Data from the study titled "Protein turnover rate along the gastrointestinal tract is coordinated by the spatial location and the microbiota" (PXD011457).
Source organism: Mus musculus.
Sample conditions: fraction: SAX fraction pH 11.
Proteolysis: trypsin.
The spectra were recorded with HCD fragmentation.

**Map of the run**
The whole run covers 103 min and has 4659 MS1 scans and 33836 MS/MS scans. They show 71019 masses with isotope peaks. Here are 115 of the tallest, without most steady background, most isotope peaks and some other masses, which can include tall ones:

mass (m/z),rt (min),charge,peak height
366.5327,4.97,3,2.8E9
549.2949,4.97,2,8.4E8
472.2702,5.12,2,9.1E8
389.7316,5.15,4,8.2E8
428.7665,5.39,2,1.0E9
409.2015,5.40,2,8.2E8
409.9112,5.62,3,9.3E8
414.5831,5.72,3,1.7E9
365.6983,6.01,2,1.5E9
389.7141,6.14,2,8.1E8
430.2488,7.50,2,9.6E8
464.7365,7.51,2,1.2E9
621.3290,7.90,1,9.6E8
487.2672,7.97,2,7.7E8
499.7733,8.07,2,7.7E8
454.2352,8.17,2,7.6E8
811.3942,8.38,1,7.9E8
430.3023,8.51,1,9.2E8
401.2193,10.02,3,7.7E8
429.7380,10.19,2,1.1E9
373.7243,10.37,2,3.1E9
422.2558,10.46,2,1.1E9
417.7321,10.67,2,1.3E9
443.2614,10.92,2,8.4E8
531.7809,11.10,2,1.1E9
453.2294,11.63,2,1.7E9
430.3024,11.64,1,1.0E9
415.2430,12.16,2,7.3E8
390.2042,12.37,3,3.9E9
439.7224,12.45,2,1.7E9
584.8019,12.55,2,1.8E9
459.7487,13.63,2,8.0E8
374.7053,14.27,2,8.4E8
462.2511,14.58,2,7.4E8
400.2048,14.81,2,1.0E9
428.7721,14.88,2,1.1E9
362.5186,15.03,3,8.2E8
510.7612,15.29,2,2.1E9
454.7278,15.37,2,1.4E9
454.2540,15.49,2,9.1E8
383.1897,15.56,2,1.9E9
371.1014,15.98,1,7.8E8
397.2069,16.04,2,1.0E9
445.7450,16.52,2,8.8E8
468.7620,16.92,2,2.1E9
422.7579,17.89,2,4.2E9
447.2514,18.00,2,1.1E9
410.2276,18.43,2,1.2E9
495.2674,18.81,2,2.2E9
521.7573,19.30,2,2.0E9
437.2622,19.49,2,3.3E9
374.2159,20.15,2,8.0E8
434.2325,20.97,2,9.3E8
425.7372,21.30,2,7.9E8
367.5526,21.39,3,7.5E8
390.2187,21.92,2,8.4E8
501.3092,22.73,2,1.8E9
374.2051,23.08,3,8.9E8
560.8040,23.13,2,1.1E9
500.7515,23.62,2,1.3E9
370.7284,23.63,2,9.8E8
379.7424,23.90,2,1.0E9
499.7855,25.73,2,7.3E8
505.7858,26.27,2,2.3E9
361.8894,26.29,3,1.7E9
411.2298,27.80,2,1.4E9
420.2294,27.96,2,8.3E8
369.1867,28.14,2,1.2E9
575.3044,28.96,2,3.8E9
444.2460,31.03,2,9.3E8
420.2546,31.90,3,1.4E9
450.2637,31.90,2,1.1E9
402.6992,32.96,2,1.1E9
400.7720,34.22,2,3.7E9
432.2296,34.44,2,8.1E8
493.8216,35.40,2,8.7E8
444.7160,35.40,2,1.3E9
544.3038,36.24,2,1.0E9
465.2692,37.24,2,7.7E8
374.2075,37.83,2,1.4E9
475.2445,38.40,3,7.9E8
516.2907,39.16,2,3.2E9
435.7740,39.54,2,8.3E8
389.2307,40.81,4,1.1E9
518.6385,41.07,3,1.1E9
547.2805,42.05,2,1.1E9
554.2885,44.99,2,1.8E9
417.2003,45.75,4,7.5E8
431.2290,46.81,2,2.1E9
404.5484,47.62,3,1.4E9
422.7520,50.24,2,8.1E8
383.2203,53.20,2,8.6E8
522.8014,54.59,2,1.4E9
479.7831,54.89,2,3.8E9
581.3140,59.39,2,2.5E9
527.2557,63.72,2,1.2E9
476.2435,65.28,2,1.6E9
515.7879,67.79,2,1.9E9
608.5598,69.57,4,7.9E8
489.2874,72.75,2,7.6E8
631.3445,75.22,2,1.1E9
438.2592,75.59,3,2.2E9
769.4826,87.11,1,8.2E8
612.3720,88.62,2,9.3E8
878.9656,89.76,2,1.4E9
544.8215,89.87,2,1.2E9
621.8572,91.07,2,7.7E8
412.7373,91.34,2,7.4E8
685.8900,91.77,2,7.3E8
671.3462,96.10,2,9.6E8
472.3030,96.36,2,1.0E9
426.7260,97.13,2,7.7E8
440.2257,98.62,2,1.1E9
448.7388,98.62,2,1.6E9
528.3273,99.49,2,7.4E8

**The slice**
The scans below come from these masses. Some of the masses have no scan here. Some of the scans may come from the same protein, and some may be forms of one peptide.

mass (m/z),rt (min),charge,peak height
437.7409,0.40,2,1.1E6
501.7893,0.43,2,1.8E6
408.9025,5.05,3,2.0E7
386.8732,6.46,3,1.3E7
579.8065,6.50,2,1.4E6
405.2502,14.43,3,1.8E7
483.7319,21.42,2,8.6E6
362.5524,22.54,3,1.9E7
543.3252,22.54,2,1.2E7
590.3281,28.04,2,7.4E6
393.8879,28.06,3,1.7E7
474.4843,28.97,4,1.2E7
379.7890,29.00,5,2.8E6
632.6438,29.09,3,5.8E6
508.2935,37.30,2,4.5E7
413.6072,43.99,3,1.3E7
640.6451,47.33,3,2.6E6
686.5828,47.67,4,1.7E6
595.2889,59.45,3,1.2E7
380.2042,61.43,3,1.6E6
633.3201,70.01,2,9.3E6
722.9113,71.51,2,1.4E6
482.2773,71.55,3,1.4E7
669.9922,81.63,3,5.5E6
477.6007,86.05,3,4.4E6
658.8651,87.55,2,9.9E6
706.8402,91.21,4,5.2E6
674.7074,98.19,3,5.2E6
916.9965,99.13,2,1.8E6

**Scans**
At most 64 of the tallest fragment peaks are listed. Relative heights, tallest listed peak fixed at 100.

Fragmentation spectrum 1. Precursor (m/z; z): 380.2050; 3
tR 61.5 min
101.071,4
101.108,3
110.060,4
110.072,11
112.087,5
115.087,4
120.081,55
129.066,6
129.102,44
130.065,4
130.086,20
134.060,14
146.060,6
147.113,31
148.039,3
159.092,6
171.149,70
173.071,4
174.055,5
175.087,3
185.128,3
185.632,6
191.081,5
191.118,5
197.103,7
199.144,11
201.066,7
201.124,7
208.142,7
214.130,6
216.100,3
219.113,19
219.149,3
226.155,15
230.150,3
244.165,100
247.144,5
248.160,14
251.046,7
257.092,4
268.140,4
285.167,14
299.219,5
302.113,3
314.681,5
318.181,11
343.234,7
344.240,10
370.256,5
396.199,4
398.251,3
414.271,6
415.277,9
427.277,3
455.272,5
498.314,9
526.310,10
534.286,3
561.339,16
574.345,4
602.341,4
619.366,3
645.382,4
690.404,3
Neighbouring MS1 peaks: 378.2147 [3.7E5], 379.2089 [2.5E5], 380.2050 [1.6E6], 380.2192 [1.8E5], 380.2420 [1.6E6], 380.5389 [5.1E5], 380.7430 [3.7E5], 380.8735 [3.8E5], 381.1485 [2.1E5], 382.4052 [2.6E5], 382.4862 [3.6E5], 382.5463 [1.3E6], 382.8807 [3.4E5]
Peptide call: no peptide assigned

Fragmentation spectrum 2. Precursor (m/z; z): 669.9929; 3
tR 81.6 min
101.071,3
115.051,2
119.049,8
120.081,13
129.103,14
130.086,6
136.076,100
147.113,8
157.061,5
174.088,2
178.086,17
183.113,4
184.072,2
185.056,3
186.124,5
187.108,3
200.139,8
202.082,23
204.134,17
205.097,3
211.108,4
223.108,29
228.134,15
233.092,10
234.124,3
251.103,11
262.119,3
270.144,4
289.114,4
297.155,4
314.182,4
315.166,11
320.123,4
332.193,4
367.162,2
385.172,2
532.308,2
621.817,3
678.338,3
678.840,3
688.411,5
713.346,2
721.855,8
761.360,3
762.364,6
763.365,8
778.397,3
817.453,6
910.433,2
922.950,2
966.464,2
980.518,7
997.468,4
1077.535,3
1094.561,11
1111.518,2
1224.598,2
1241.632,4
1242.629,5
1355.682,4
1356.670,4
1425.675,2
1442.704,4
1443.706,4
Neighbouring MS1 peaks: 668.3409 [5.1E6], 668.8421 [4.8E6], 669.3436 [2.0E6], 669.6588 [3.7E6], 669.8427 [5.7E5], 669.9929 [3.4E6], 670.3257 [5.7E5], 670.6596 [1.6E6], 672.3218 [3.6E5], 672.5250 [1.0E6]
Peptide call: YSSNLSNFNYERSLQGK at M+1 (99%)
Peak assignments: 136.076 (Imm-Y) | 223.108 (a2) | 202.082 (SN internal) | 204.134 (y2) | 228.134 (NL internal) | 129.103 (y1-18) | 120.081 (Imm-F) | 315.166 (y3-17) | 1094.561 (y9) | 251.103 (b2) | 233.092 (b2-18) | 200.139 (NL-28 internal) | 721.855 (y12(2+)) | 147.113 (y1) | 980.518 (y8) | 817.453 (y7) | 130.086 (y1-17) | 186.124 (y2-18) | 688.411 (y6) | 1242.629 (y10 M+1) | 314.182 (y3-18) | 289.114 (SSN internal) | 320.123 (b3-18) | 332.193 (y3) | 1241.632 (y10) | 1443.706 (y12 M+1) | 1442.704 (y12) | 1355.682 (y11) | 1077.535 (y9-17) | 101.071 (Imm-Q) | 262.119 (NF internal) | 678.840 (y11(2+) M+1) | 678.338 (y11(2+)) | 234.124 (NF-28 internal) | 778.397 (y13(2+)) | 187.108 (y2-17) | 532.308 (y5) | 184.072 (SN-18 internal) | 1425.675 (y12-17) | 174.088 (SN-28 internal) | 1224.598 (y10-17) | 713.346 (y12-17(2+))

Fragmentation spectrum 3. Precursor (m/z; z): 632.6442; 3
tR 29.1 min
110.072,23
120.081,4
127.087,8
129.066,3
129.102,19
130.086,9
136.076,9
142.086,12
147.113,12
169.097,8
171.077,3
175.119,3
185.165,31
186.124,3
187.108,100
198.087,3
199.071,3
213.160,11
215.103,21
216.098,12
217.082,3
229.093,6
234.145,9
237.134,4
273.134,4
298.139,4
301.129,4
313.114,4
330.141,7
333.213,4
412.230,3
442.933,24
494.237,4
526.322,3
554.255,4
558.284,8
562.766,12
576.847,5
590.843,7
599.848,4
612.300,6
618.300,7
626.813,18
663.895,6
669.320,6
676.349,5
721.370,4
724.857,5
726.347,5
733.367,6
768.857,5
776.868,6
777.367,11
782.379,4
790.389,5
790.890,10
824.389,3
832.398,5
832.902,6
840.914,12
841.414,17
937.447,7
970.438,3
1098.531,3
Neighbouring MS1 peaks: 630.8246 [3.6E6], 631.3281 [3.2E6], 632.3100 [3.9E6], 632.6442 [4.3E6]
Peptide call: DVTNNVHYENYRSRK at M+1 (99%)
Peak assignments: 187.108 (a2) | 110.072 (Imm-H) | 215.103 (b2) | 129.102 (y1-18) | 626.813 (y9(2+)) | 841.414 (y13(2+) M+1) | 840.914 (y13(2+)) | 216.098 (TN internal) | 147.113 (y1) | 790.890 (y12(2+) M+1) | 130.086 (y1-17) | 136.076 (Imm-Y) | 558.284 (y8(2+)) | 330.141 (TNN internal) | 618.300 (y9-17(2+)) | 229.093 (NN internal) | 733.367 (y11(2+)) | 832.902 (y13-17(2+) M+1) | 790.389 (y12(2+)) | 676.349 (y10(2+)) | 832.398 (y13-17(2+)) | 724.857 (y11-17(2+)) | 237.134 (VH internal) | 298.139 (b3-18) | 301.129 (HY internal) | 273.134 (HY-28 internal) | 412.230 (y6(2+)) | 1098.531 (y8-17) | 198.087 (TN-18 internal)

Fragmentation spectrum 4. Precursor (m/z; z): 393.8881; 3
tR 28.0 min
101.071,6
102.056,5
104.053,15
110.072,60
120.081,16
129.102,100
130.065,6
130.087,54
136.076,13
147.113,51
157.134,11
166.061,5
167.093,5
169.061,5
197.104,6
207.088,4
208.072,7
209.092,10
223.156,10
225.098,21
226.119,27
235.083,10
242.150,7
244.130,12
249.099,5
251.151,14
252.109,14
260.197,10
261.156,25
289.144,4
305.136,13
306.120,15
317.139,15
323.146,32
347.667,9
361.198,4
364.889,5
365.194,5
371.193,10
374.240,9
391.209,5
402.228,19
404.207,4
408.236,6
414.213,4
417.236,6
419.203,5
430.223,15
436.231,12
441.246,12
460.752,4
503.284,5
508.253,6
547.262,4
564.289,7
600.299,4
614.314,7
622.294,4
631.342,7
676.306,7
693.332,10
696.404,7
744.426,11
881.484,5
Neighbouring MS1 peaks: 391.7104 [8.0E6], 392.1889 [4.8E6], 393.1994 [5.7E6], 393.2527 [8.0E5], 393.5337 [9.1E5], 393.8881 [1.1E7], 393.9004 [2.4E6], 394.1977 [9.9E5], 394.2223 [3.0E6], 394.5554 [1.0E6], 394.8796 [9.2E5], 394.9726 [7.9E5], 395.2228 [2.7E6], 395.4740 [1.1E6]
Peptide call: IANHLQELNK (99%)
Peak assignments: 129.102 (y1-18) | 110.072 (Imm-H) | 130.087 (y1-17) | 147.113 (y1) | 323.146 (ANH internal) | 261.156 (y2) | 436.231 (b4) | 441.246 (y7(2+)) | 244.130 (y2-17) | 744.426 (y6) | 157.134 (a2) | 371.193 (LQE internal) | 374.240 (y3) | 631.342 (y5) | 614.314 (y5-17) | 101.071 (Imm-Q) | 408.236 (a4) | 508.253 (HLQE internal) | 419.203 (b4-17) | 365.194 (NHL internal) | 503.284 (y4) | 881.484 (y7) | 102.056 (Imm-E)

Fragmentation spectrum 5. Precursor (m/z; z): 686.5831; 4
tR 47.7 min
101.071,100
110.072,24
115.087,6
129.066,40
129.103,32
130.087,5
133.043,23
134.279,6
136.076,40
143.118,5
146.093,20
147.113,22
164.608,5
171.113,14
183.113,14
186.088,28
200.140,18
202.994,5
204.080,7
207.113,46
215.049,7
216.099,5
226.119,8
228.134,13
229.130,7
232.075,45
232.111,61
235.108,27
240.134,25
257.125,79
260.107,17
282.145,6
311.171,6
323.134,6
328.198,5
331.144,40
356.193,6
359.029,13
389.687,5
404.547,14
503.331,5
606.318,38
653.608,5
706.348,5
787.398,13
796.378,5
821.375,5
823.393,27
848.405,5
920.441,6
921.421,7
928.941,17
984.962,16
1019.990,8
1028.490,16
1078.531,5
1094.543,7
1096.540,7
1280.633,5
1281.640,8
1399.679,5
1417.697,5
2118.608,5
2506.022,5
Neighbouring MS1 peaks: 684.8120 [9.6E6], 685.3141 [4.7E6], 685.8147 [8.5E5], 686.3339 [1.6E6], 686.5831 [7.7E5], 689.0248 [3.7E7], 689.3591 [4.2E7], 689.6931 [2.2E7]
Peptide call: AGQVAC[Carbamidomethyl]VAQGSGHTHSVGTIC[Carbamidomethyl]C[Carbamidomethyl]SRLK at M+2 (90%)
Peak assignments: 101.071 (a2) | 257.125 (b3) | 331.144 (VAC[Carbamidomethyl] internal) | 129.066 (b2) | 129.103 (y1-18) | 823.393 (y6) | 110.072 (Imm-H) | 133.043 (Imm-C(cam)) | 147.113 (y1) | 200.140 (y3-17(2+)) | 928.941 (y17(2+)) | 1028.490 (y19(2+)) | 1281.640 (y11 M+1) | 1019.990 (y19-17(2+)) | 1094.543 (y9) | 229.130 (a3) | 356.193 (b4) | 920.441 (y17-17(2+)) | 503.331 (y4) | 1280.633 (y11) | 130.087 (y1-17) | 1399.679 (y12-18) | 1417.697 (y12) | 328.198 (a4) | 848.405 (y15-17(2+))

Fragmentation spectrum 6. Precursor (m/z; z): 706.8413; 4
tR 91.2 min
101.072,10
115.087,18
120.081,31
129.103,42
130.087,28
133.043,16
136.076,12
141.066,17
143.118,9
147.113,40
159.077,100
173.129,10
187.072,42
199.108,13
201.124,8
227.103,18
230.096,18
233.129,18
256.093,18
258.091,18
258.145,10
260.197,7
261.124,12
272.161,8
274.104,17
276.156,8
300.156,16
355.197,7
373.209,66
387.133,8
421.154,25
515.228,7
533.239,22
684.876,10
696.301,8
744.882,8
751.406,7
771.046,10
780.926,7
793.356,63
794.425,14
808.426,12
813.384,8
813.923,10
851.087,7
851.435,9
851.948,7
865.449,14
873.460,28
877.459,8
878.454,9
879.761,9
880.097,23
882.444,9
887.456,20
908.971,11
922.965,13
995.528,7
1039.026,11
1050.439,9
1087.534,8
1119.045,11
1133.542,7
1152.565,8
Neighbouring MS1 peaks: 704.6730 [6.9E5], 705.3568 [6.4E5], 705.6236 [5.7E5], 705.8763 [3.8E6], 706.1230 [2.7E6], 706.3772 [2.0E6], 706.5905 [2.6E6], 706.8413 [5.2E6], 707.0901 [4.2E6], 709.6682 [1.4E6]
Peptide call: DASLQPRNIPNRYTFPC[Carbamidomethyl]PYC[Carbamidomethyl]PEK at M+1 (99%)
Peak assignments: 159.077 (a2) | 373.209 (y3) | 793.356 (y6) | 187.072 (b2) | 129.103 (y1-18) | 147.113 (y1) | 120.081 (Imm-F) | 130.087 (y1-17) | 421.154 (C[Carbamidomethyl]PY internal) | 880.097 (y21(3+) M+1) | 533.239 (y4) | 887.456 (b15(2+)) | 233.129 (PY-28 internal) | 258.091 (PC[Carbamidomethyl] internal) | 227.103 (PE internal) | 256.093 (b3-18) | 230.096 (PC[Carbamidomethyl]-28 internal) | 274.104 (b3) | 133.043 (Imm-C(cam)) | 199.108 (PE-28 internal) | 136.076 (Imm-Y) | 261.124 (PY internal) | 258.145 (y2-18) | 813.923 (b14(2+)) | 173.129 (SL-28 internal) | 101.072 (Imm-Q) | 1050.439 (y8) | 879.761 (y21(3+)) | 878.454 (b15-18(2+)) | 882.444 (b8) | 387.133 (C[Carbamidomethyl]PE internal) | 276.156 (y2) | 201.124 (SL internal) | 696.301 (y5) | 272.161 (ASL internal) | 515.228 (y4-18) | 995.528 (b9) | 355.197 (y3-18)

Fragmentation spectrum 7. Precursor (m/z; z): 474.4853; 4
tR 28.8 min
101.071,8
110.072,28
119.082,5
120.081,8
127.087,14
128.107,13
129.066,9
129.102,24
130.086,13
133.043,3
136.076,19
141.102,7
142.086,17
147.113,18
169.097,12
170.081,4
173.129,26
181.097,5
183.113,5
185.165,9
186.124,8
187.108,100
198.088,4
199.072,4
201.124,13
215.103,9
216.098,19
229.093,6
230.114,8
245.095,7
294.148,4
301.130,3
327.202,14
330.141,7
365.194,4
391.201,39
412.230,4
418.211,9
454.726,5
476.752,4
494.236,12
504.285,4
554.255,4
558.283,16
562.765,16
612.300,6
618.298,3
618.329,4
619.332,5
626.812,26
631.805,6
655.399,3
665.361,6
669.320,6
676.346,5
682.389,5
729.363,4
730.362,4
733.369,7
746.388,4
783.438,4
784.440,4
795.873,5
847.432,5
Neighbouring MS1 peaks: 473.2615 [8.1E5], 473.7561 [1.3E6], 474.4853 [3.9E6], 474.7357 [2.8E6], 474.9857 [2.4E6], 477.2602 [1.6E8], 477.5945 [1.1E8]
Peptide call: DVTNNVHYENYRSRK (99%)
Peak assignments: 187.108 (a2) | 110.072 (Imm-H) | 626.812 (y9(2+)) | 129.102 (y1-18) | 136.076 (Imm-Y) | 147.113 (y1) | 558.283 (y8(2+)) | 130.086 (y1-17) | 215.103 (b2) | 418.211 (y9(3+)) | 330.141 (TNN internal) | 733.369 (y11(2+)) | 676.346 (y10(2+)) | 412.230 (y6(2+)) | 476.752 (y7(2+)) | 618.298 (y9-17(2+))
Likely interfering peptide: VTQNLPM[Oxidation]K (2+), giving 201.124 (b2) | 294.148 (y2) | 391.201 (y3) | 504.285 (y4) | 618.329 (y5) | 746.388 (y6) | 847.432 (y7)

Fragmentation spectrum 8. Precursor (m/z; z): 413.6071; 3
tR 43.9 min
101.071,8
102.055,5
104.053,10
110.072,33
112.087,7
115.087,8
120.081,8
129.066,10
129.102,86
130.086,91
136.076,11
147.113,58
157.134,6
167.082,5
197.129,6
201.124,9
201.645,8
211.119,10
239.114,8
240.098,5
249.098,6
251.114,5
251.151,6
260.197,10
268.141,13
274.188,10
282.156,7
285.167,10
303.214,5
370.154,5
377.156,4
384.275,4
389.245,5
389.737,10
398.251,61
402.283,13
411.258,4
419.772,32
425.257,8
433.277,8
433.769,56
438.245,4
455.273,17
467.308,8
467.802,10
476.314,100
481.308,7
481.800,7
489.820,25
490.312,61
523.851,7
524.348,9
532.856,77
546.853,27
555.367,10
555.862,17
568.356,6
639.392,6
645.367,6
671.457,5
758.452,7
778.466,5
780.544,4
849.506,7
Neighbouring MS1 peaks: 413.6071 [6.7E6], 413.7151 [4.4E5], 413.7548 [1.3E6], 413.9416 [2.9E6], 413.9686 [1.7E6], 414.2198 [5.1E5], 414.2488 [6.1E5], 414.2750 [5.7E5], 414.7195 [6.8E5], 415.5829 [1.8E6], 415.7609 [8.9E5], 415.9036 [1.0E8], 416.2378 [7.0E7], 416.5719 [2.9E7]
Peptide call: QRVAIARAILK (99%)
Peak assignments: 130.086 (y1-17) | 129.102 (y1-18) | 398.251 (b7(2+)) | 490.312 (b9(2+)) | 147.113 (y1) | 433.769 (b8(2+)) | 546.853 (b10(2+)) | 455.273 (b4) | 268.141 (b2-17) | 389.737 (b7-17(2+)) | 260.197 (y2) | 285.167 (b2) | 425.257 (b8-17(2+)) | 101.071 (a1) | 481.308 (b9-18(2+)) | 849.506 (b8-17) | 112.087 (Imm-R-17) | 481.800 (b9-17(2+)) | 568.356 (b5) | 639.392 (b6) | 671.457 (y6) | 778.466 (b7-17) | 389.245 (b7-18(2+)) | 438.245 (b4-17)

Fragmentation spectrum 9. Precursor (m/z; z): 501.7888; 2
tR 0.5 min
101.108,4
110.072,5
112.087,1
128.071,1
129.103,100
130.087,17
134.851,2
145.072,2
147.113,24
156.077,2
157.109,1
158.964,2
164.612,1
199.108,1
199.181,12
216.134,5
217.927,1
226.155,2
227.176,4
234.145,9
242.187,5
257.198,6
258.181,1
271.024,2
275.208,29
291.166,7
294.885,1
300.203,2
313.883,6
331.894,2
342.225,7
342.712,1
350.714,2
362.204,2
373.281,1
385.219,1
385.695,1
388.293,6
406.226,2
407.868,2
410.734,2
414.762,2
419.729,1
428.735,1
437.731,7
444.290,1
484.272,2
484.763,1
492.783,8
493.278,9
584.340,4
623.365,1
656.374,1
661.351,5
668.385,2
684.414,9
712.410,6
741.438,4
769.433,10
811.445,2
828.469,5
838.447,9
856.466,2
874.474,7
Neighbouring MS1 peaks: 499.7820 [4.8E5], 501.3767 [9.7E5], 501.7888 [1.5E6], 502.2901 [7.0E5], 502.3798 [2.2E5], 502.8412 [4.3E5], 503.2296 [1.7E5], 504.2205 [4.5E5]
Peptide call: KGRPTTAGSK (99%)
Peak assignments: 129.103 (y1-18) | 147.113 (y1) | 130.087 (y1-17) | 769.433 (b8) | 493.278 (parent-17(2+)) | 234.145 (y2) | 838.447 (b9-18) | 684.414 (a7) | 492.783 (parent-18(2+)) | 342.225 (b3) | 874.474 (y9) | 291.166 (y3) | 712.410 (b7) | 216.134 (y2-18) | 661.351 (y7) | 828.469 (a9) | 741.438 (a8) | 101.108 (a1) | 362.204 (y4) | 856.466 (b9) | 428.735 (b9(2+)) | 623.365 (b6-18) | 112.087 (Imm-R-17) | 419.729 (b9-18(2+)) | 385.219 (b8(2+))

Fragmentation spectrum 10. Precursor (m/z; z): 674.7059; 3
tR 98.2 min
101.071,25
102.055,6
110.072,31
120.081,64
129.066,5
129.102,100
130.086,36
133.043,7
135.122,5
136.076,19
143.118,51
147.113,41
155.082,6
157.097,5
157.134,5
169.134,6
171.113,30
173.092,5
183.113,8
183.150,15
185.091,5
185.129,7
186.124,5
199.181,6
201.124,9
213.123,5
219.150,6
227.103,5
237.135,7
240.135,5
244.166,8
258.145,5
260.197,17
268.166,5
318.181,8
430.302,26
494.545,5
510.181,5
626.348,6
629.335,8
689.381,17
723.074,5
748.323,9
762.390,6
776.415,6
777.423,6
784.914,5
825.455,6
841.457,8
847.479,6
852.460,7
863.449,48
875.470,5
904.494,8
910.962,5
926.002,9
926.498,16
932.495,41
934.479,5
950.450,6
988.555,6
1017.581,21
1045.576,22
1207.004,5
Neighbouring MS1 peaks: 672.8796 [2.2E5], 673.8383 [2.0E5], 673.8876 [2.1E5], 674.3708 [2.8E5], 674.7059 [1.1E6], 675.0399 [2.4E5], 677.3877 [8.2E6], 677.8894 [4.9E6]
Peptide call: VAFVSRGSQLLSSGSDGLLK at M+1 (99%)
Peak assignments: 129.102 (y1-18) | 120.081 (Imm-F) | 143.118 (a2) | 863.449 (y9) | 147.113 (y1) | 932.495 (b9) | 130.086 (y1-17) | 171.113 (b2) | 430.302 (y4) | 101.071 (Imm-Q) | 1045.576 (b10) | 1017.581 (a10) | 689.381 (y7) | 260.197 (y2) | 926.498 (y18(2+) M+1) | 926.002 (y18(2+)) | 201.124 (LS internal) | 318.181 (b3) | 183.113 (LS-18 internal) | 904.494 (a9) | 777.423 (y8 M+1) | 776.415 (y8)

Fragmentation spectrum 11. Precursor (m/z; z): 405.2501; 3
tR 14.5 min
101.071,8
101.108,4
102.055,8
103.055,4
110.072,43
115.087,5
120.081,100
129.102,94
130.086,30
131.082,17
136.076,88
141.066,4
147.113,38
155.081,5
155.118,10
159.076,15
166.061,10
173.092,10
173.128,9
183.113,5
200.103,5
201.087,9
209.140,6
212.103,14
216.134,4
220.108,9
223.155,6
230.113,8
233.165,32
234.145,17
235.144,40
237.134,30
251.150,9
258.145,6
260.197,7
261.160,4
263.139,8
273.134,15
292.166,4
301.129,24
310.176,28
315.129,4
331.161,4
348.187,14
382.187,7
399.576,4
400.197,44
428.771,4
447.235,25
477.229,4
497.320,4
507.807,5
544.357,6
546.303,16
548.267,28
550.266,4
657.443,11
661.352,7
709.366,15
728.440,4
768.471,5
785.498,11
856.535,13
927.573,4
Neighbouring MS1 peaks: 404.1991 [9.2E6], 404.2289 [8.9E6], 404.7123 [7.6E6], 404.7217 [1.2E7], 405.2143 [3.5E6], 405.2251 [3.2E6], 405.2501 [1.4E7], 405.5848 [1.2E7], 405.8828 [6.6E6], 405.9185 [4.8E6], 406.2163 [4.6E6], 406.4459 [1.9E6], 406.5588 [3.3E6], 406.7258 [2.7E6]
Peptide call: KASAAQLRIQK (90%)
Peak assignments: 129.102 (y1-18) | 147.113 (y1) | 130.086 (y1-17) | 856.535 (y7) | 657.443 (y5) | 785.498 (y6) | 101.071 (Imm-Q) | 258.145 (y2-17) | 544.357 (y4) | 507.807 (y9(2+)) | 183.113 (b2-17) | 768.471 (y6-17) | 101.108 (a1) | 428.771 (y7(2+)) | 927.573 (y8) | 399.576 (parent-17(3+))

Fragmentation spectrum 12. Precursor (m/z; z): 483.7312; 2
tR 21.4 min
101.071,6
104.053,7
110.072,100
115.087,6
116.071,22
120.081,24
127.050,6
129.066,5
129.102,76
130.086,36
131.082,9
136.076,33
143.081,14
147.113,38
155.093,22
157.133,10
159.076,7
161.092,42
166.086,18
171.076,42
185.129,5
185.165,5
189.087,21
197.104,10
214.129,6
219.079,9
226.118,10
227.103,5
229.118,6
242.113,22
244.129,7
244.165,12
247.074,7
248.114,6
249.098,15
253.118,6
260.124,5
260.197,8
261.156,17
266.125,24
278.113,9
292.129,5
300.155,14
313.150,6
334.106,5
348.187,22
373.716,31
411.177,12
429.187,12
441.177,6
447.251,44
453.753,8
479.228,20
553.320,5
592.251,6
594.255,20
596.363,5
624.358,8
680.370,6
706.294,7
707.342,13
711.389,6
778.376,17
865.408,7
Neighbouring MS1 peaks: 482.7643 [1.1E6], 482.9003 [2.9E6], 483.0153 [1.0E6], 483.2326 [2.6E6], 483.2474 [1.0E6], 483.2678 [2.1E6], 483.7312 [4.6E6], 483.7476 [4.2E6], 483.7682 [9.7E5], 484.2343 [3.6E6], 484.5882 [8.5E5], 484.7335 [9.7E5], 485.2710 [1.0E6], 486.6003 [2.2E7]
Peptide call: TSALDMSNK (99%)
Peak assignments: 129.102 (y1-18) | 161.092 (a2) | 171.076 (b2-18) | 147.113 (y1) | 130.086 (y1-17) | 242.113 (b3-18) | 348.187 (y3) | 189.087 (b2) | 479.228 (y4) | 594.255 (y5) | 261.156 (y2) | 778.376 (y7) | 300.155 (ALD internal) | 707.342 (y6) | 104.053 (Imm-M) | 244.129 (y2-17) | 865.408 (y8) | 260.124 (b3) | 334.106 (DMS internal)

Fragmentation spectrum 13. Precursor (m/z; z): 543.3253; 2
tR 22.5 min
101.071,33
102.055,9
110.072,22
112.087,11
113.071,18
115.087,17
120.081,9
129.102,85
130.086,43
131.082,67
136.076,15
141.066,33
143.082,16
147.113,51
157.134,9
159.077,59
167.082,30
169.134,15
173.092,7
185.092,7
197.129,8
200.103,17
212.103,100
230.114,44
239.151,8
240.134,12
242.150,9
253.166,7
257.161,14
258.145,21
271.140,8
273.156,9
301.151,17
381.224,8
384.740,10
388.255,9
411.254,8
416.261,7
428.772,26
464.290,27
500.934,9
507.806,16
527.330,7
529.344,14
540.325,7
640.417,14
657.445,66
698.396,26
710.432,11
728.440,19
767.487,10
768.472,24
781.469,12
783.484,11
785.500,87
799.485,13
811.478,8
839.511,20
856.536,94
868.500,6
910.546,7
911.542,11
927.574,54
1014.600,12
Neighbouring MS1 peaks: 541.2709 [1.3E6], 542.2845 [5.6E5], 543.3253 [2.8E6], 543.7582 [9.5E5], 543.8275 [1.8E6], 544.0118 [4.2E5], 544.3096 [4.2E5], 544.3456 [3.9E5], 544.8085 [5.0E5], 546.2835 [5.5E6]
Against scan 11, the neutral mass is about 128.09 Da lighter. Recurring here: scan 11's y1, y5, y6, y7, y7(2+), y8 and y9(2+).
Peptide call: ASAAQLRIQK (99%)
Peak assignments: 212.103 (b3-18) | 856.536 (y7) | 785.500 (y6) | 129.102 (y1-18) | 131.082 (a2) | 657.445 (y5) | 159.077 (b2) | 927.574 (y8) | 147.113 (y1) | 230.114 (b3) | 130.086 (y1-17) | 101.071 (Imm-Q) | 141.066 (b2-18) | 464.290 (y8(2+)) | 698.396 (b7) | 428.772 (y7(2+)) | 768.472 (y6-17) | 258.145 (y2-17) | 839.511 (y7-17) | 115.087 (AA-28 internal) | 301.151 (b4) | 200.103 (AQ internal) | 143.082 (AA internal) | 507.806 (y9(2+)) | 257.161 (y2-18) | 640.417 (y5-17) | 1014.600 (y9) | 112.087 (Imm-R-17) | 783.484 (a8) | 384.740 (y6-17(2+)) | 273.156 (a4) | 242.150 (QL internal) | 388.255 (y3) | 271.140 (AAQ internal) | 811.478 (b8) | 527.330 (y4-17) | 910.546 (y8-17)

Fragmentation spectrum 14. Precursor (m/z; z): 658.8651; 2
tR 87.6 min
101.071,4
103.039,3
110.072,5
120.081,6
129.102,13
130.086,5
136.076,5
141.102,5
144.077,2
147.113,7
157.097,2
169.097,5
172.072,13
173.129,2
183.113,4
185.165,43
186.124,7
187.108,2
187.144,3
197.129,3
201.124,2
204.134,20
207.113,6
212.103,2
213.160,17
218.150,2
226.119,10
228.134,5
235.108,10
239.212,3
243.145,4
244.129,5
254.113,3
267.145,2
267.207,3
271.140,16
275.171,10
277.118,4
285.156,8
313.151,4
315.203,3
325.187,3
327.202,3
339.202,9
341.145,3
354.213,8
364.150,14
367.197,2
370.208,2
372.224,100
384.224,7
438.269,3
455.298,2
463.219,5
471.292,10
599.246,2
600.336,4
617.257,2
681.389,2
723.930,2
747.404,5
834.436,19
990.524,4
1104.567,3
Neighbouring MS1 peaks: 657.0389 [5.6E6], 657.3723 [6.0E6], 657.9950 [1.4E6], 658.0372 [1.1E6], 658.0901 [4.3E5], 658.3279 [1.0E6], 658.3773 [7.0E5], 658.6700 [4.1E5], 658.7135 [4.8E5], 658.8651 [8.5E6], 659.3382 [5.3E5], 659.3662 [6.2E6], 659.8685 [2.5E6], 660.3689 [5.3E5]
Peptide call: VLNGVSFEVPAGK (99%)
Peak assignments: 372.224 (y4) | 185.165 (a2) | 204.134 (y2) | 834.436 (y8) | 213.160 (b2) | 271.140 (NGV internal) | 364.150 (SFE internal) | 172.072 (NG internal) | 129.102 (y1-18) | 226.119 (PAG internal) | 471.292 (y5) | 235.108 (SF internal) | 275.171 (y3) | 354.213 (y4-18) | 285.156 (LNG internal) | 147.113 (y1) | 384.224 (b4) | 186.124 (y2-18) | 207.113 (SF-28 internal) | 120.081 (Imm-F) | 747.404 (y7) | 130.086 (y1-17) | 228.134 (LN internal) | 141.102 (PA-28 internal) | 244.129 (GVS internal) | 169.097 (PA internal) | 463.219 (VSFE internal) | 600.336 (y6) | 277.118 (FE internal) | 990.524 (y10) | 197.129 (VP internal) | 1104.567 (y11) | 327.202 (b3) | 325.187 (VPAG internal) | 157.097 (GV internal) | 367.197 (b4-17) | 144.077 (NG-28 internal) | 187.108 (y2-17)

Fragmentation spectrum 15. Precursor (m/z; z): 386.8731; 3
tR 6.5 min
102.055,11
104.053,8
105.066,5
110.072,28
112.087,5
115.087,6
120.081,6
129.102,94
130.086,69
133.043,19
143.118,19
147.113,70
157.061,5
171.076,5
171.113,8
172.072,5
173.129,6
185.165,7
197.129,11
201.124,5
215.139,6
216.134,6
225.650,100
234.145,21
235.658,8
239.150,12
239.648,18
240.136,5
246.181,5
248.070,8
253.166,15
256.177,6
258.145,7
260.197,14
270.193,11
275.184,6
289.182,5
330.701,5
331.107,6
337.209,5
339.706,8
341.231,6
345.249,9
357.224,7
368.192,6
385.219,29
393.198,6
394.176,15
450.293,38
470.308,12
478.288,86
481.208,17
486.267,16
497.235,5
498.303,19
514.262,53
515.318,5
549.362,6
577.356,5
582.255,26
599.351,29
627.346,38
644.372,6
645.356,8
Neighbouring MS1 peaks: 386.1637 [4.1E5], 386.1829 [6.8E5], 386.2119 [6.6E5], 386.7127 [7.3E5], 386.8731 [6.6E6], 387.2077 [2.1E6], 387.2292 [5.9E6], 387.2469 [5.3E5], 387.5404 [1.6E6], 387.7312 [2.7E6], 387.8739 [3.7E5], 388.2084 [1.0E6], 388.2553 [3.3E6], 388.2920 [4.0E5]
Peptide call: IRAHVTSC[Carbamidomethyl]SK (99%)
Peak assignments: 129.102 (y1-18) | 478.288 (b4) | 147.113 (y1) | 130.086 (y1-17) | 514.262 (y9-18(2+)) | 450.293 (a4) | 110.072 (Imm-H) | 582.255 (y5) | 234.145 (y2) | 133.043 (Imm-C(cam)) | 239.648 (b4(2+)) | 481.208 (y4) | 394.176 (y3) | 253.166 (b2-17) | 270.193 (b2) | 339.706 (b6(2+)) | 248.070 (SC[Carbamidomethyl] internal) | 173.129 (VT-28 internal) | 216.134 (y2-18) | 549.362 (a5) | 341.231 (b3) | 289.182 (b5(2+)) | 112.087 (Imm-R-17) | 577.356 (b5) | 330.701 (b6-18(2+)) | 201.124 (VT internal)

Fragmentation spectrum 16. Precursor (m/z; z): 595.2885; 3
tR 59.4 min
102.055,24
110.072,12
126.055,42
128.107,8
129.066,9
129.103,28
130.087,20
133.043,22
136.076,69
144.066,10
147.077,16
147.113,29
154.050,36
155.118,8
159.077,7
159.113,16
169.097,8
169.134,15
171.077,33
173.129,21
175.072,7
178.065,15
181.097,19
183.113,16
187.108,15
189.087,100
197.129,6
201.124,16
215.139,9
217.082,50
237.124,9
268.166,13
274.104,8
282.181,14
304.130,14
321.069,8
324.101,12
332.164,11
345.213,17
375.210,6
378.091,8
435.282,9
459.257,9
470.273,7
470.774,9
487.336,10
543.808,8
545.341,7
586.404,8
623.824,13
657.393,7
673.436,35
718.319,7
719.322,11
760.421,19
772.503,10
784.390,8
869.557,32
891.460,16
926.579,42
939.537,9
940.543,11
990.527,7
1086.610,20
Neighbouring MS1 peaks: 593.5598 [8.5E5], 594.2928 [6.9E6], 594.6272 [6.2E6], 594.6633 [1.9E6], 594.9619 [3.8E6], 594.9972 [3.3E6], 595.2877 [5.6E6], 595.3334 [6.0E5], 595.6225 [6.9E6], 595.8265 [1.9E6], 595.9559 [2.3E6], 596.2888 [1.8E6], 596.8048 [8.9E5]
Peptide call: SEGTYC[Carbamidomethyl]C[Carbamidomethyl]GPVSVRAIK (99%)
Peak assignments: 189.087 (a2) | 136.076 (Imm-Y) | 217.082 (b2) | 926.579 (y9) | 673.436 (y6) | 869.557 (y8) | 147.113 (y1) | 129.103 (y1-18) | 102.055 (Imm-E) | 133.043 (Imm-C(cam)) | 1086.610 (y10) | 130.087 (y1-17) | 159.113 (VS-28 internal) | 187.108 (VS internal) | 169.134 (PV-28 internal) | 623.824 (y11(2+)) | 324.101 (YC[Carbamidomethyl] internal) | 487.336 (y4) | 772.503 (y7) | 435.282 (y8(2+)) | 274.104 (b3) | 543.808 (y10(2+)) | 169.097 (VS-18 internal) | 586.404 (y5) | 321.069 (C[Carbamidomethyl]C[Carbamidomethyl] internal) | 378.091 (C[Carbamidomethyl]C[Carbamidomethyl]G internal) | 784.390 (y14(2+)) | 159.077 (GT internal) | 197.129 (PV internal)

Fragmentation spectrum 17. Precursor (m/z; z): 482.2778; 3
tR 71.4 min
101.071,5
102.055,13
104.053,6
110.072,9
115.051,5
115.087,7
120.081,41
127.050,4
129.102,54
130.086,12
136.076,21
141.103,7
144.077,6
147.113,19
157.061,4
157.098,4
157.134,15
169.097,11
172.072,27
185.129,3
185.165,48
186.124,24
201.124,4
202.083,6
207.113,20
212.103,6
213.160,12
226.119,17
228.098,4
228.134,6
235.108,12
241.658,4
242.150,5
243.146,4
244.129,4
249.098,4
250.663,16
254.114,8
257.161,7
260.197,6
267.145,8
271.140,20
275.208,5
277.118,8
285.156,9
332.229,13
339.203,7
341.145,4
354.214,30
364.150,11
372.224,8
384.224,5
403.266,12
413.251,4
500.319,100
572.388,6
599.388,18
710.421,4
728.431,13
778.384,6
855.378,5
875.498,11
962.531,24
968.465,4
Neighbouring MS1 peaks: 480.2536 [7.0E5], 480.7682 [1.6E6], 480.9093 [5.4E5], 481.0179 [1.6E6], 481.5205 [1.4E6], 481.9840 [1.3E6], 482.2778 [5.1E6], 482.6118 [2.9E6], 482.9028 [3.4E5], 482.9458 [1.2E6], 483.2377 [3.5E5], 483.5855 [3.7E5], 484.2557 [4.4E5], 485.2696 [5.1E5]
Against scan 14, the neutral mass is about 128.10 Da heavier. Recurring here: that scan's b2, b4 and y1. Moved by the same mass: scan 14's y2 to 332.229 (y3 here), y3 to 403.266 (y4 here), y4 to 500.319 (y5 here), y5 to 599.388 (y6 here), y6 to 728.431 (y7 here).
Peptide call: VLNGVSFEVPAGKK (99%)
Peak assignments: 500.319 (y5) | 129.102 (y1-18) | 185.165 (a2) | 120.081 (Imm-F) | 354.214 (PAGK internal) | 172.072 (NG internal) | 962.531 (y9) | 186.124 (GK internal) | 207.113 (SF-28 internal) | 271.140 (NGV internal) | 147.113 (y1) | 599.388 (y6) | 226.119 (PAG internal) | 250.663 (y5(2+)) | 332.229 (y3) | 728.431 (y7) | 102.055 (Imm-E) | 130.086 (y1-17) | 213.160 (b2) | 403.266 (y4) | 235.108 (SF internal) | 169.097 (PA internal) | 364.150 (SFE internal) | 875.498 (y8) | 285.156 (LNG internal) | 277.118 (FE internal) | 141.103 (PA-28 internal) | 257.161 (AGK internal) | 228.134 (LN internal) | 144.077 (NG-28 internal) | 384.224 (b4) | 275.208 (y2) | 242.150 (y5-17(2+)) | 244.129 (GVS internal) | 157.098 (GV internal) | 710.421 (y7-18)

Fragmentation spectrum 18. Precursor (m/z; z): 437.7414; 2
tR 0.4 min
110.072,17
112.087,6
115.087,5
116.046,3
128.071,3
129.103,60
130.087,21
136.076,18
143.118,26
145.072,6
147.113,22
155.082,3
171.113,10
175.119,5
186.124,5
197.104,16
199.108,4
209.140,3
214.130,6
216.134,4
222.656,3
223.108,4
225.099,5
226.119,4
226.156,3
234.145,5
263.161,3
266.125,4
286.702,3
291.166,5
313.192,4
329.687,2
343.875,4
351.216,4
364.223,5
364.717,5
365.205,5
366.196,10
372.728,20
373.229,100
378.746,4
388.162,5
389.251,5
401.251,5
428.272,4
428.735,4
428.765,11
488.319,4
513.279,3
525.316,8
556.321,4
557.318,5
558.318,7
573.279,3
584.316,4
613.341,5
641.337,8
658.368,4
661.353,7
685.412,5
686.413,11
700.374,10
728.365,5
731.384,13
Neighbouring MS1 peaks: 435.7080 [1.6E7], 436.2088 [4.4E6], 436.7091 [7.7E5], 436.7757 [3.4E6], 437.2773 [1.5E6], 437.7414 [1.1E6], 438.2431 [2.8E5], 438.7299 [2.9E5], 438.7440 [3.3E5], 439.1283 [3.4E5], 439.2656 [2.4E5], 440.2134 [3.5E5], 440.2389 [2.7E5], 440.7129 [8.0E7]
Against scan 9, this peptide measures about 128.09 Da lighter. Recurring here: scan 9's y1, y2, y3 and y7. Shifted by that mass: scan 9's b3 to 214.130 (b2 here), b7 to 584.316 (b6 here), b8 to 641.337 (b7 here), b9 to 728.365 (b8 here).
Peptide call: GRPTTAGSK (99%)
Peak assignments: 129.103 (y1-18) | 147.113 (y1) | 130.087 (y1-17) | 197.104 (b2-17) | 700.374 (a8) | 641.337 (b7) | 661.353 (y7) | 214.130 (b2) | 112.087 (Imm-R-17) | 291.166 (y3) | 728.365 (b8) | 234.145 (y2) | 613.341 (a7) | 556.321 (a6) | 584.316 (b6) | 428.735 (parent-18(2+)) | 216.134 (y2-18) | 513.279 (b5)

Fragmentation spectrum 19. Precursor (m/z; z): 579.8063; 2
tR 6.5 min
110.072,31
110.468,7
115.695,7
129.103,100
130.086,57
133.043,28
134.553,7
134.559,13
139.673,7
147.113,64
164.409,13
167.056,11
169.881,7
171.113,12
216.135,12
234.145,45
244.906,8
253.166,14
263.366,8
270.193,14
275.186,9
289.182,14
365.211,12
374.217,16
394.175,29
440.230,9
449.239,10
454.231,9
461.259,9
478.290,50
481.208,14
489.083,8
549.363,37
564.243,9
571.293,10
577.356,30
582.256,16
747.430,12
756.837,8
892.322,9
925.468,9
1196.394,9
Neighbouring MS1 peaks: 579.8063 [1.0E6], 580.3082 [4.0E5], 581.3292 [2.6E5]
Same neutral mass as scan 15, in a different charge state and at about the same time. Shared peaks include scan 15's b4, b5, b5(2+), y1, y2, y3, y4 and y5.
Peptide call: IRAHVTSC[Carbamidomethyl]SK (99%)
Peak assignments: 129.103 (y1-18) | 147.113 (y1) | 130.086 (y1-17) | 478.290 (b4) | 234.145 (y2) | 549.363 (a5) | 110.072 (Imm-H) | 577.356 (b5) | 394.175 (y3) | 133.043 (Imm-C(cam)) | 582.256 (y5) | 374.217 (b7-18(2+)) | 270.193 (b2) | 289.182 (b5(2+)) | 253.166 (b2-17) | 481.208 (y4) | 747.430 (b7-18) | 216.135 (y2-18) | 571.293 (parent-17(2+)) | 925.468 (b8) | 454.231 (b8-18(2+)) | 564.243 (y5-18) | 461.259 (b4-17)

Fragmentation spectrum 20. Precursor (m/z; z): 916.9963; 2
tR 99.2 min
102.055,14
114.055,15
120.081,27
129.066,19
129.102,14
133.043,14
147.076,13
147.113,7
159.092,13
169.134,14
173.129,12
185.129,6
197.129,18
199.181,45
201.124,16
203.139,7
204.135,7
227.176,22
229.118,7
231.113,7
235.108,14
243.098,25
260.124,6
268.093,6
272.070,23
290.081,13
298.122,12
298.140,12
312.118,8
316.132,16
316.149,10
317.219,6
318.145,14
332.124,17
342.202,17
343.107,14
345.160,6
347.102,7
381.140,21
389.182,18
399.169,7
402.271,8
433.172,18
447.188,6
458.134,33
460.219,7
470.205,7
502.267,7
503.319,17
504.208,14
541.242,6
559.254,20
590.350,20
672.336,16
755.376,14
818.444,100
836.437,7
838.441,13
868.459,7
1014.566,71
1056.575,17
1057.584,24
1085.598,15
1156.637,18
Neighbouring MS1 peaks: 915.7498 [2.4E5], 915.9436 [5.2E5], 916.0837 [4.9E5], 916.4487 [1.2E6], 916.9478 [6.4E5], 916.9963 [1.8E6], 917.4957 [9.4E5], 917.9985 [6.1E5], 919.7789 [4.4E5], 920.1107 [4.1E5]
Peptide call: ILDSFTAAPVPMSTAALK (99%)
Peak assignments: 818.444 (y8) | 1014.566 (y10) | 199.181 (a2) | 120.081 (Imm-F) | 227.176 (b2) | 559.254 (PMSTAA internal) | 590.350 (y6) | 1156.637 (y12) | 503.319 (y5) | 342.202 (b3) | 316.132 (PMS internal) | 1085.598 (y11) | 129.102 (y1-18) | 298.122 (PMS-18 internal) | 298.140 (LDS-18 internal) | 316.149 (LDS internal) | 402.271 (y4) | 147.113 (y1) | 260.124 (STA internal)

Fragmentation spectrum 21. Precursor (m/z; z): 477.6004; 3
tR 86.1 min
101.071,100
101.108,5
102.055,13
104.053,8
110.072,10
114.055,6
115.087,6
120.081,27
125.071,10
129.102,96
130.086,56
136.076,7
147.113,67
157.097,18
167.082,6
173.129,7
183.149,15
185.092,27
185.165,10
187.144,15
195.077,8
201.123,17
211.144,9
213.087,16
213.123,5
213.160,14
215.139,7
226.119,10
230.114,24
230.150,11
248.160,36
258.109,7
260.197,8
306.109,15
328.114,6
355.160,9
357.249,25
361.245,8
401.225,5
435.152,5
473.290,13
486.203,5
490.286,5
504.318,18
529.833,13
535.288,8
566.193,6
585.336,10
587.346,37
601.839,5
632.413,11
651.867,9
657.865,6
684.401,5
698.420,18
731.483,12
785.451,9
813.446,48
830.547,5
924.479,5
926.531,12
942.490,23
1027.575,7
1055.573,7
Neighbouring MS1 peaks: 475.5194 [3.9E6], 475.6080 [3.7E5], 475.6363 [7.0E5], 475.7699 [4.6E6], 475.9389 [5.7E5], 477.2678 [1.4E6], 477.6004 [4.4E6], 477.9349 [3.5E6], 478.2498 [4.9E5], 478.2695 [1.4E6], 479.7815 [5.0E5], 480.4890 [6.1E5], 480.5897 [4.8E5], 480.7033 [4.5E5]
Peptide call: NPQEMVVKFPIK at M+1 (90%) or N[Deamidated]PQEMVVKFPIK (5%)
Peak assignments (top candidate): 101.071 (Imm-Q) | 129.102 (y1-18) | 147.113 (y1) | 130.086 (y1-17) | 120.081 (Imm-F) | 357.249 (y3) | 504.318 (y4) | 102.055 (Imm-E) | 731.483 (y6) | 632.413 (y5) | 355.160 (PQE internal) | 260.197 (y2) | 104.053 (Imm-M) | 195.077 (b2-17) | 486.203 (PQEM internal) | 830.547 (y7) | 101.108 (Imm-K)

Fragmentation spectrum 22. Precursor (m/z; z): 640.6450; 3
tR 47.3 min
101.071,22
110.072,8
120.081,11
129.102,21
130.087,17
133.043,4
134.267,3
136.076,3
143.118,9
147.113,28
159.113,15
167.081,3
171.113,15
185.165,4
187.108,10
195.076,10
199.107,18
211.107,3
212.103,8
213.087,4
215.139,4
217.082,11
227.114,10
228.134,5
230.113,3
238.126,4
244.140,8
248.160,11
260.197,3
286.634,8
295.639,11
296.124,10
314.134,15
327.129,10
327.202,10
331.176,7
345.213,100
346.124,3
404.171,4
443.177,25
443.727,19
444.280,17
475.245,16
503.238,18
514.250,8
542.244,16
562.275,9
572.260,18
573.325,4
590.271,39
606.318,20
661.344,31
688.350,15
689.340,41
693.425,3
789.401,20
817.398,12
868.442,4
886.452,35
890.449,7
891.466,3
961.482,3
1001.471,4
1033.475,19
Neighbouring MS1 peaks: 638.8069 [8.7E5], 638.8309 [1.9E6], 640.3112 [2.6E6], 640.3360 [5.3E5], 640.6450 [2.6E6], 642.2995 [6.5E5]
Peptide call: SRC[Carbamidomethyl]VSVQTDPTDEVPTK at M+1 (99%)
Peak assignments: 345.213 (y3) | 689.340 (b6) | 590.271 (b5) | 886.452 (y8) | 661.344 (a6) | 147.113 (y1) | 443.177 (PTDE internal) | 101.071 (Imm-Q) | 129.102 (y1-18) | 789.401 (y7) | 443.727 (y8(2+)) | 1033.475 (b9) | 199.107 (PT internal) | 503.238 (b4) | 572.260 (b5-18) | 444.280 (y4) | 130.087 (y1-17) | 542.244 (PTDEV internal) | 475.245 (a4) | 688.350 (y6) | 159.113 (VS-28 internal) | 314.134 (TDP internal) | 171.113 (PT-28 internal) | 817.398 (b7) | 217.082 (TD internal) | 248.160 (y2) | 295.639 (b5(2+)) | 327.202 (y3-18) | 227.114 (b2-17) | 296.124 (TDP-18 internal) | 187.108 (VS internal) | 562.275 (a5) | 212.103 (QT-18 internal) | 244.140 (b2) | 286.634 (b5-18(2+)) | 228.134 (VQ internal) | 868.442 (y8-18) | 404.171 (b3) | 133.043 (Imm-C(cam)) | 213.087 (DP internal) | 573.325 (y5) | 1001.471 (y9) | 230.113 (QT internal) | 346.124 (TDE internal)

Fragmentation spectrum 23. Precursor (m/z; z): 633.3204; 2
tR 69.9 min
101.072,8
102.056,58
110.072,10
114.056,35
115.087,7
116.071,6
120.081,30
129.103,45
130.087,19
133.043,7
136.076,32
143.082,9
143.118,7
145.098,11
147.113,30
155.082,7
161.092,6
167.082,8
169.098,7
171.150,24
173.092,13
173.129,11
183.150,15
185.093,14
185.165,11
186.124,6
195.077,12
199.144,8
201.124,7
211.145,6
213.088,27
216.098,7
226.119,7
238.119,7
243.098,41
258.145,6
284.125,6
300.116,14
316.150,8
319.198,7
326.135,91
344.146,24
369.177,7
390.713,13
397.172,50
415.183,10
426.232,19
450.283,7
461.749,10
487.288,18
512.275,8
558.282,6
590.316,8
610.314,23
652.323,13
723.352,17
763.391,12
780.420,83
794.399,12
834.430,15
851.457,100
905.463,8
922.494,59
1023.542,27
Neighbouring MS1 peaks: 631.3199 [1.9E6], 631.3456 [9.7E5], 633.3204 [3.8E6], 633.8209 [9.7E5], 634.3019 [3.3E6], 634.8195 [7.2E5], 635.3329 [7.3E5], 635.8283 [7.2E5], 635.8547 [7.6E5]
Peptide call: [Acetyl]-AETAAGLC[Carbamidomethyl]RFK (99%)
Peak assignments: 851.457 (y7) | 326.135 (b3-18) | 780.420 (y6) | 922.494 (y8) | 102.056 (Imm-E) | 397.172 (b4-18) | 129.103 (y1-18) | 243.098 (b2) | 114.056 (b1) | 120.081 (Imm-F) | 147.113 (y1) | 1023.542 (y9) | 344.146 (b3) | 610.314 (y4) | 130.087 (y1-17) | 426.232 (y7(2+)) | 834.430 (y7-17) | 390.713 (y6(2+)) | 173.092 (TA internal) | 763.391 (y6-17) | 145.098 (TA-28 internal) | 415.183 (b4) | 461.749 (y8(2+)) | 143.082 (AA internal) | 316.150 (a3) | 512.275 (y9(2+)) | 905.463 (y8-17) | 450.283 (y3) | 115.087 (AA-28 internal) | 133.043 (Imm-C(cam)) | 155.082 (TA-18 internal)

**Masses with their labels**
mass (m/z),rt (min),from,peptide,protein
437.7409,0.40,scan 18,GRPTTAGSK,Myo1e
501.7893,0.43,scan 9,KGRPTTAGSK,Myo1e
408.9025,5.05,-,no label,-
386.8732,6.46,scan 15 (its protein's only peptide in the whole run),IRAHVTSC[Carbamidomethyl]SK,Rnf114 (rests on one peptide)
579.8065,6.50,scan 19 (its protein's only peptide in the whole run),IRAHVTSC[Carbamidomethyl]SK,Rnf114 (rests on one peptide)
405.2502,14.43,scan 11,KASAAQLRIQK,Ube2m
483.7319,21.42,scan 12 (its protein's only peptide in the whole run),TSALDMSNK,Plekha6 (rests on one peptide)
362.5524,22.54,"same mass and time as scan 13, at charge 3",ASAAQLRIQK,Ube2m
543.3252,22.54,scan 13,ASAAQLRIQK,Ube2m
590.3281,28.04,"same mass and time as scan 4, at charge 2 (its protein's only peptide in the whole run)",IANHLQELNK,Bag1 (rests on one peptide)
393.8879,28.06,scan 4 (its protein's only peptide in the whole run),IANHLQELNK,Bag1 (rests on one peptide)
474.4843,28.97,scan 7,DVTNNVHYENYRSRK,Septin7
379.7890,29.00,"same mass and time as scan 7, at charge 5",DVTNNVHYENYRSRK,Septin7
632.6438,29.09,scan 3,DVTNNVHYENYRSRK at M+1,Septin7
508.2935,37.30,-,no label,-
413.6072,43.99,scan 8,QRVAIARAILK,Abcb7
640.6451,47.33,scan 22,SRC[Carbamidomethyl]VSVQTDPTDEVPTK at M+1,Son
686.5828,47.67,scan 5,AGQVAC[Carbamidomethyl]VAQGSGHTHSVGTIC[Carbamidomethyl]C[Carbamidomethyl]SRLK at M+2,Tbl3
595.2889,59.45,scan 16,SEGTYC[Carbamidomethyl]C[Carbamidomethyl]GPVSVRAIK,Tgm2
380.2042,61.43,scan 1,no label,-
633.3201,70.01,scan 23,[Acetyl]-AETAAGLC[Carbamidomethyl]RFK,Tbl3
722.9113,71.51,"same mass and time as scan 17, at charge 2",VLNGVSFEVPAGKK,Abcb7
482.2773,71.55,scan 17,VLNGVSFEVPAGKK,Abcb7
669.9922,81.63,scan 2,YSSNLSNFNYERSLQGK at M+1,Api5
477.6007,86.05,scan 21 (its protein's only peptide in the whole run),NPQEMVVKFPIK at M+1,Trip4 (rests on one peptide)
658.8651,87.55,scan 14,VLNGVSFEVPAGK,Abcb7
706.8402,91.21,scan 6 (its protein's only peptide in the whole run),DASLQPRNIPNRYTFPC[Carbamidomethyl]PYC[Carbamidomethyl]PEK at M+1,Rnf114 (rests on one peptide)
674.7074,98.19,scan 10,VAFVSRGSQLLSSGSDGLLK at M+1,Tbl3
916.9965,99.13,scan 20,ILDSFTAAPVPMSTAALK,Son

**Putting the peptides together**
- Scans 5, 10 and 23: 3 peptides of Transducin beta-like protein 3 (Tbl3, Q8C4J7). These scans cover residues 2-12, 408-433 and 569-588 of its 801 residues.
- Scans 6, 15 and 19: 2 peptides of E3 ubiquitin-protein ligase RNF114 (Rnf114, Q9ET26). These scans cover residues 104-113 and 128-150 of its 229 residues.
- Scans 8, 14 and 17: 3 peptides of Iron-sulfur clusters transporter ABCB7, mitochondrial (Abcb7, Q61102). These scans cover residues 487-500 and 615-625 of its 752 residues.
- Scans 9 and 18: 2 peptides of Unconventional myosin-Ie (Myo1e, E9Q634). These scans cover residues 555-564 of its 1107 residues.
- Scans 11 and 13: 2 peptides of NEDD8-conjugating enzyme Ubc12 (Ube2m, P61082). These scans cover residues 26-36 of its 183 residues.
- Scans 20 and 22: 2 peptides of Protein SON (Son, Q9QX47). These scans cover residues 90-106 and 238-255 of its 2444 residues.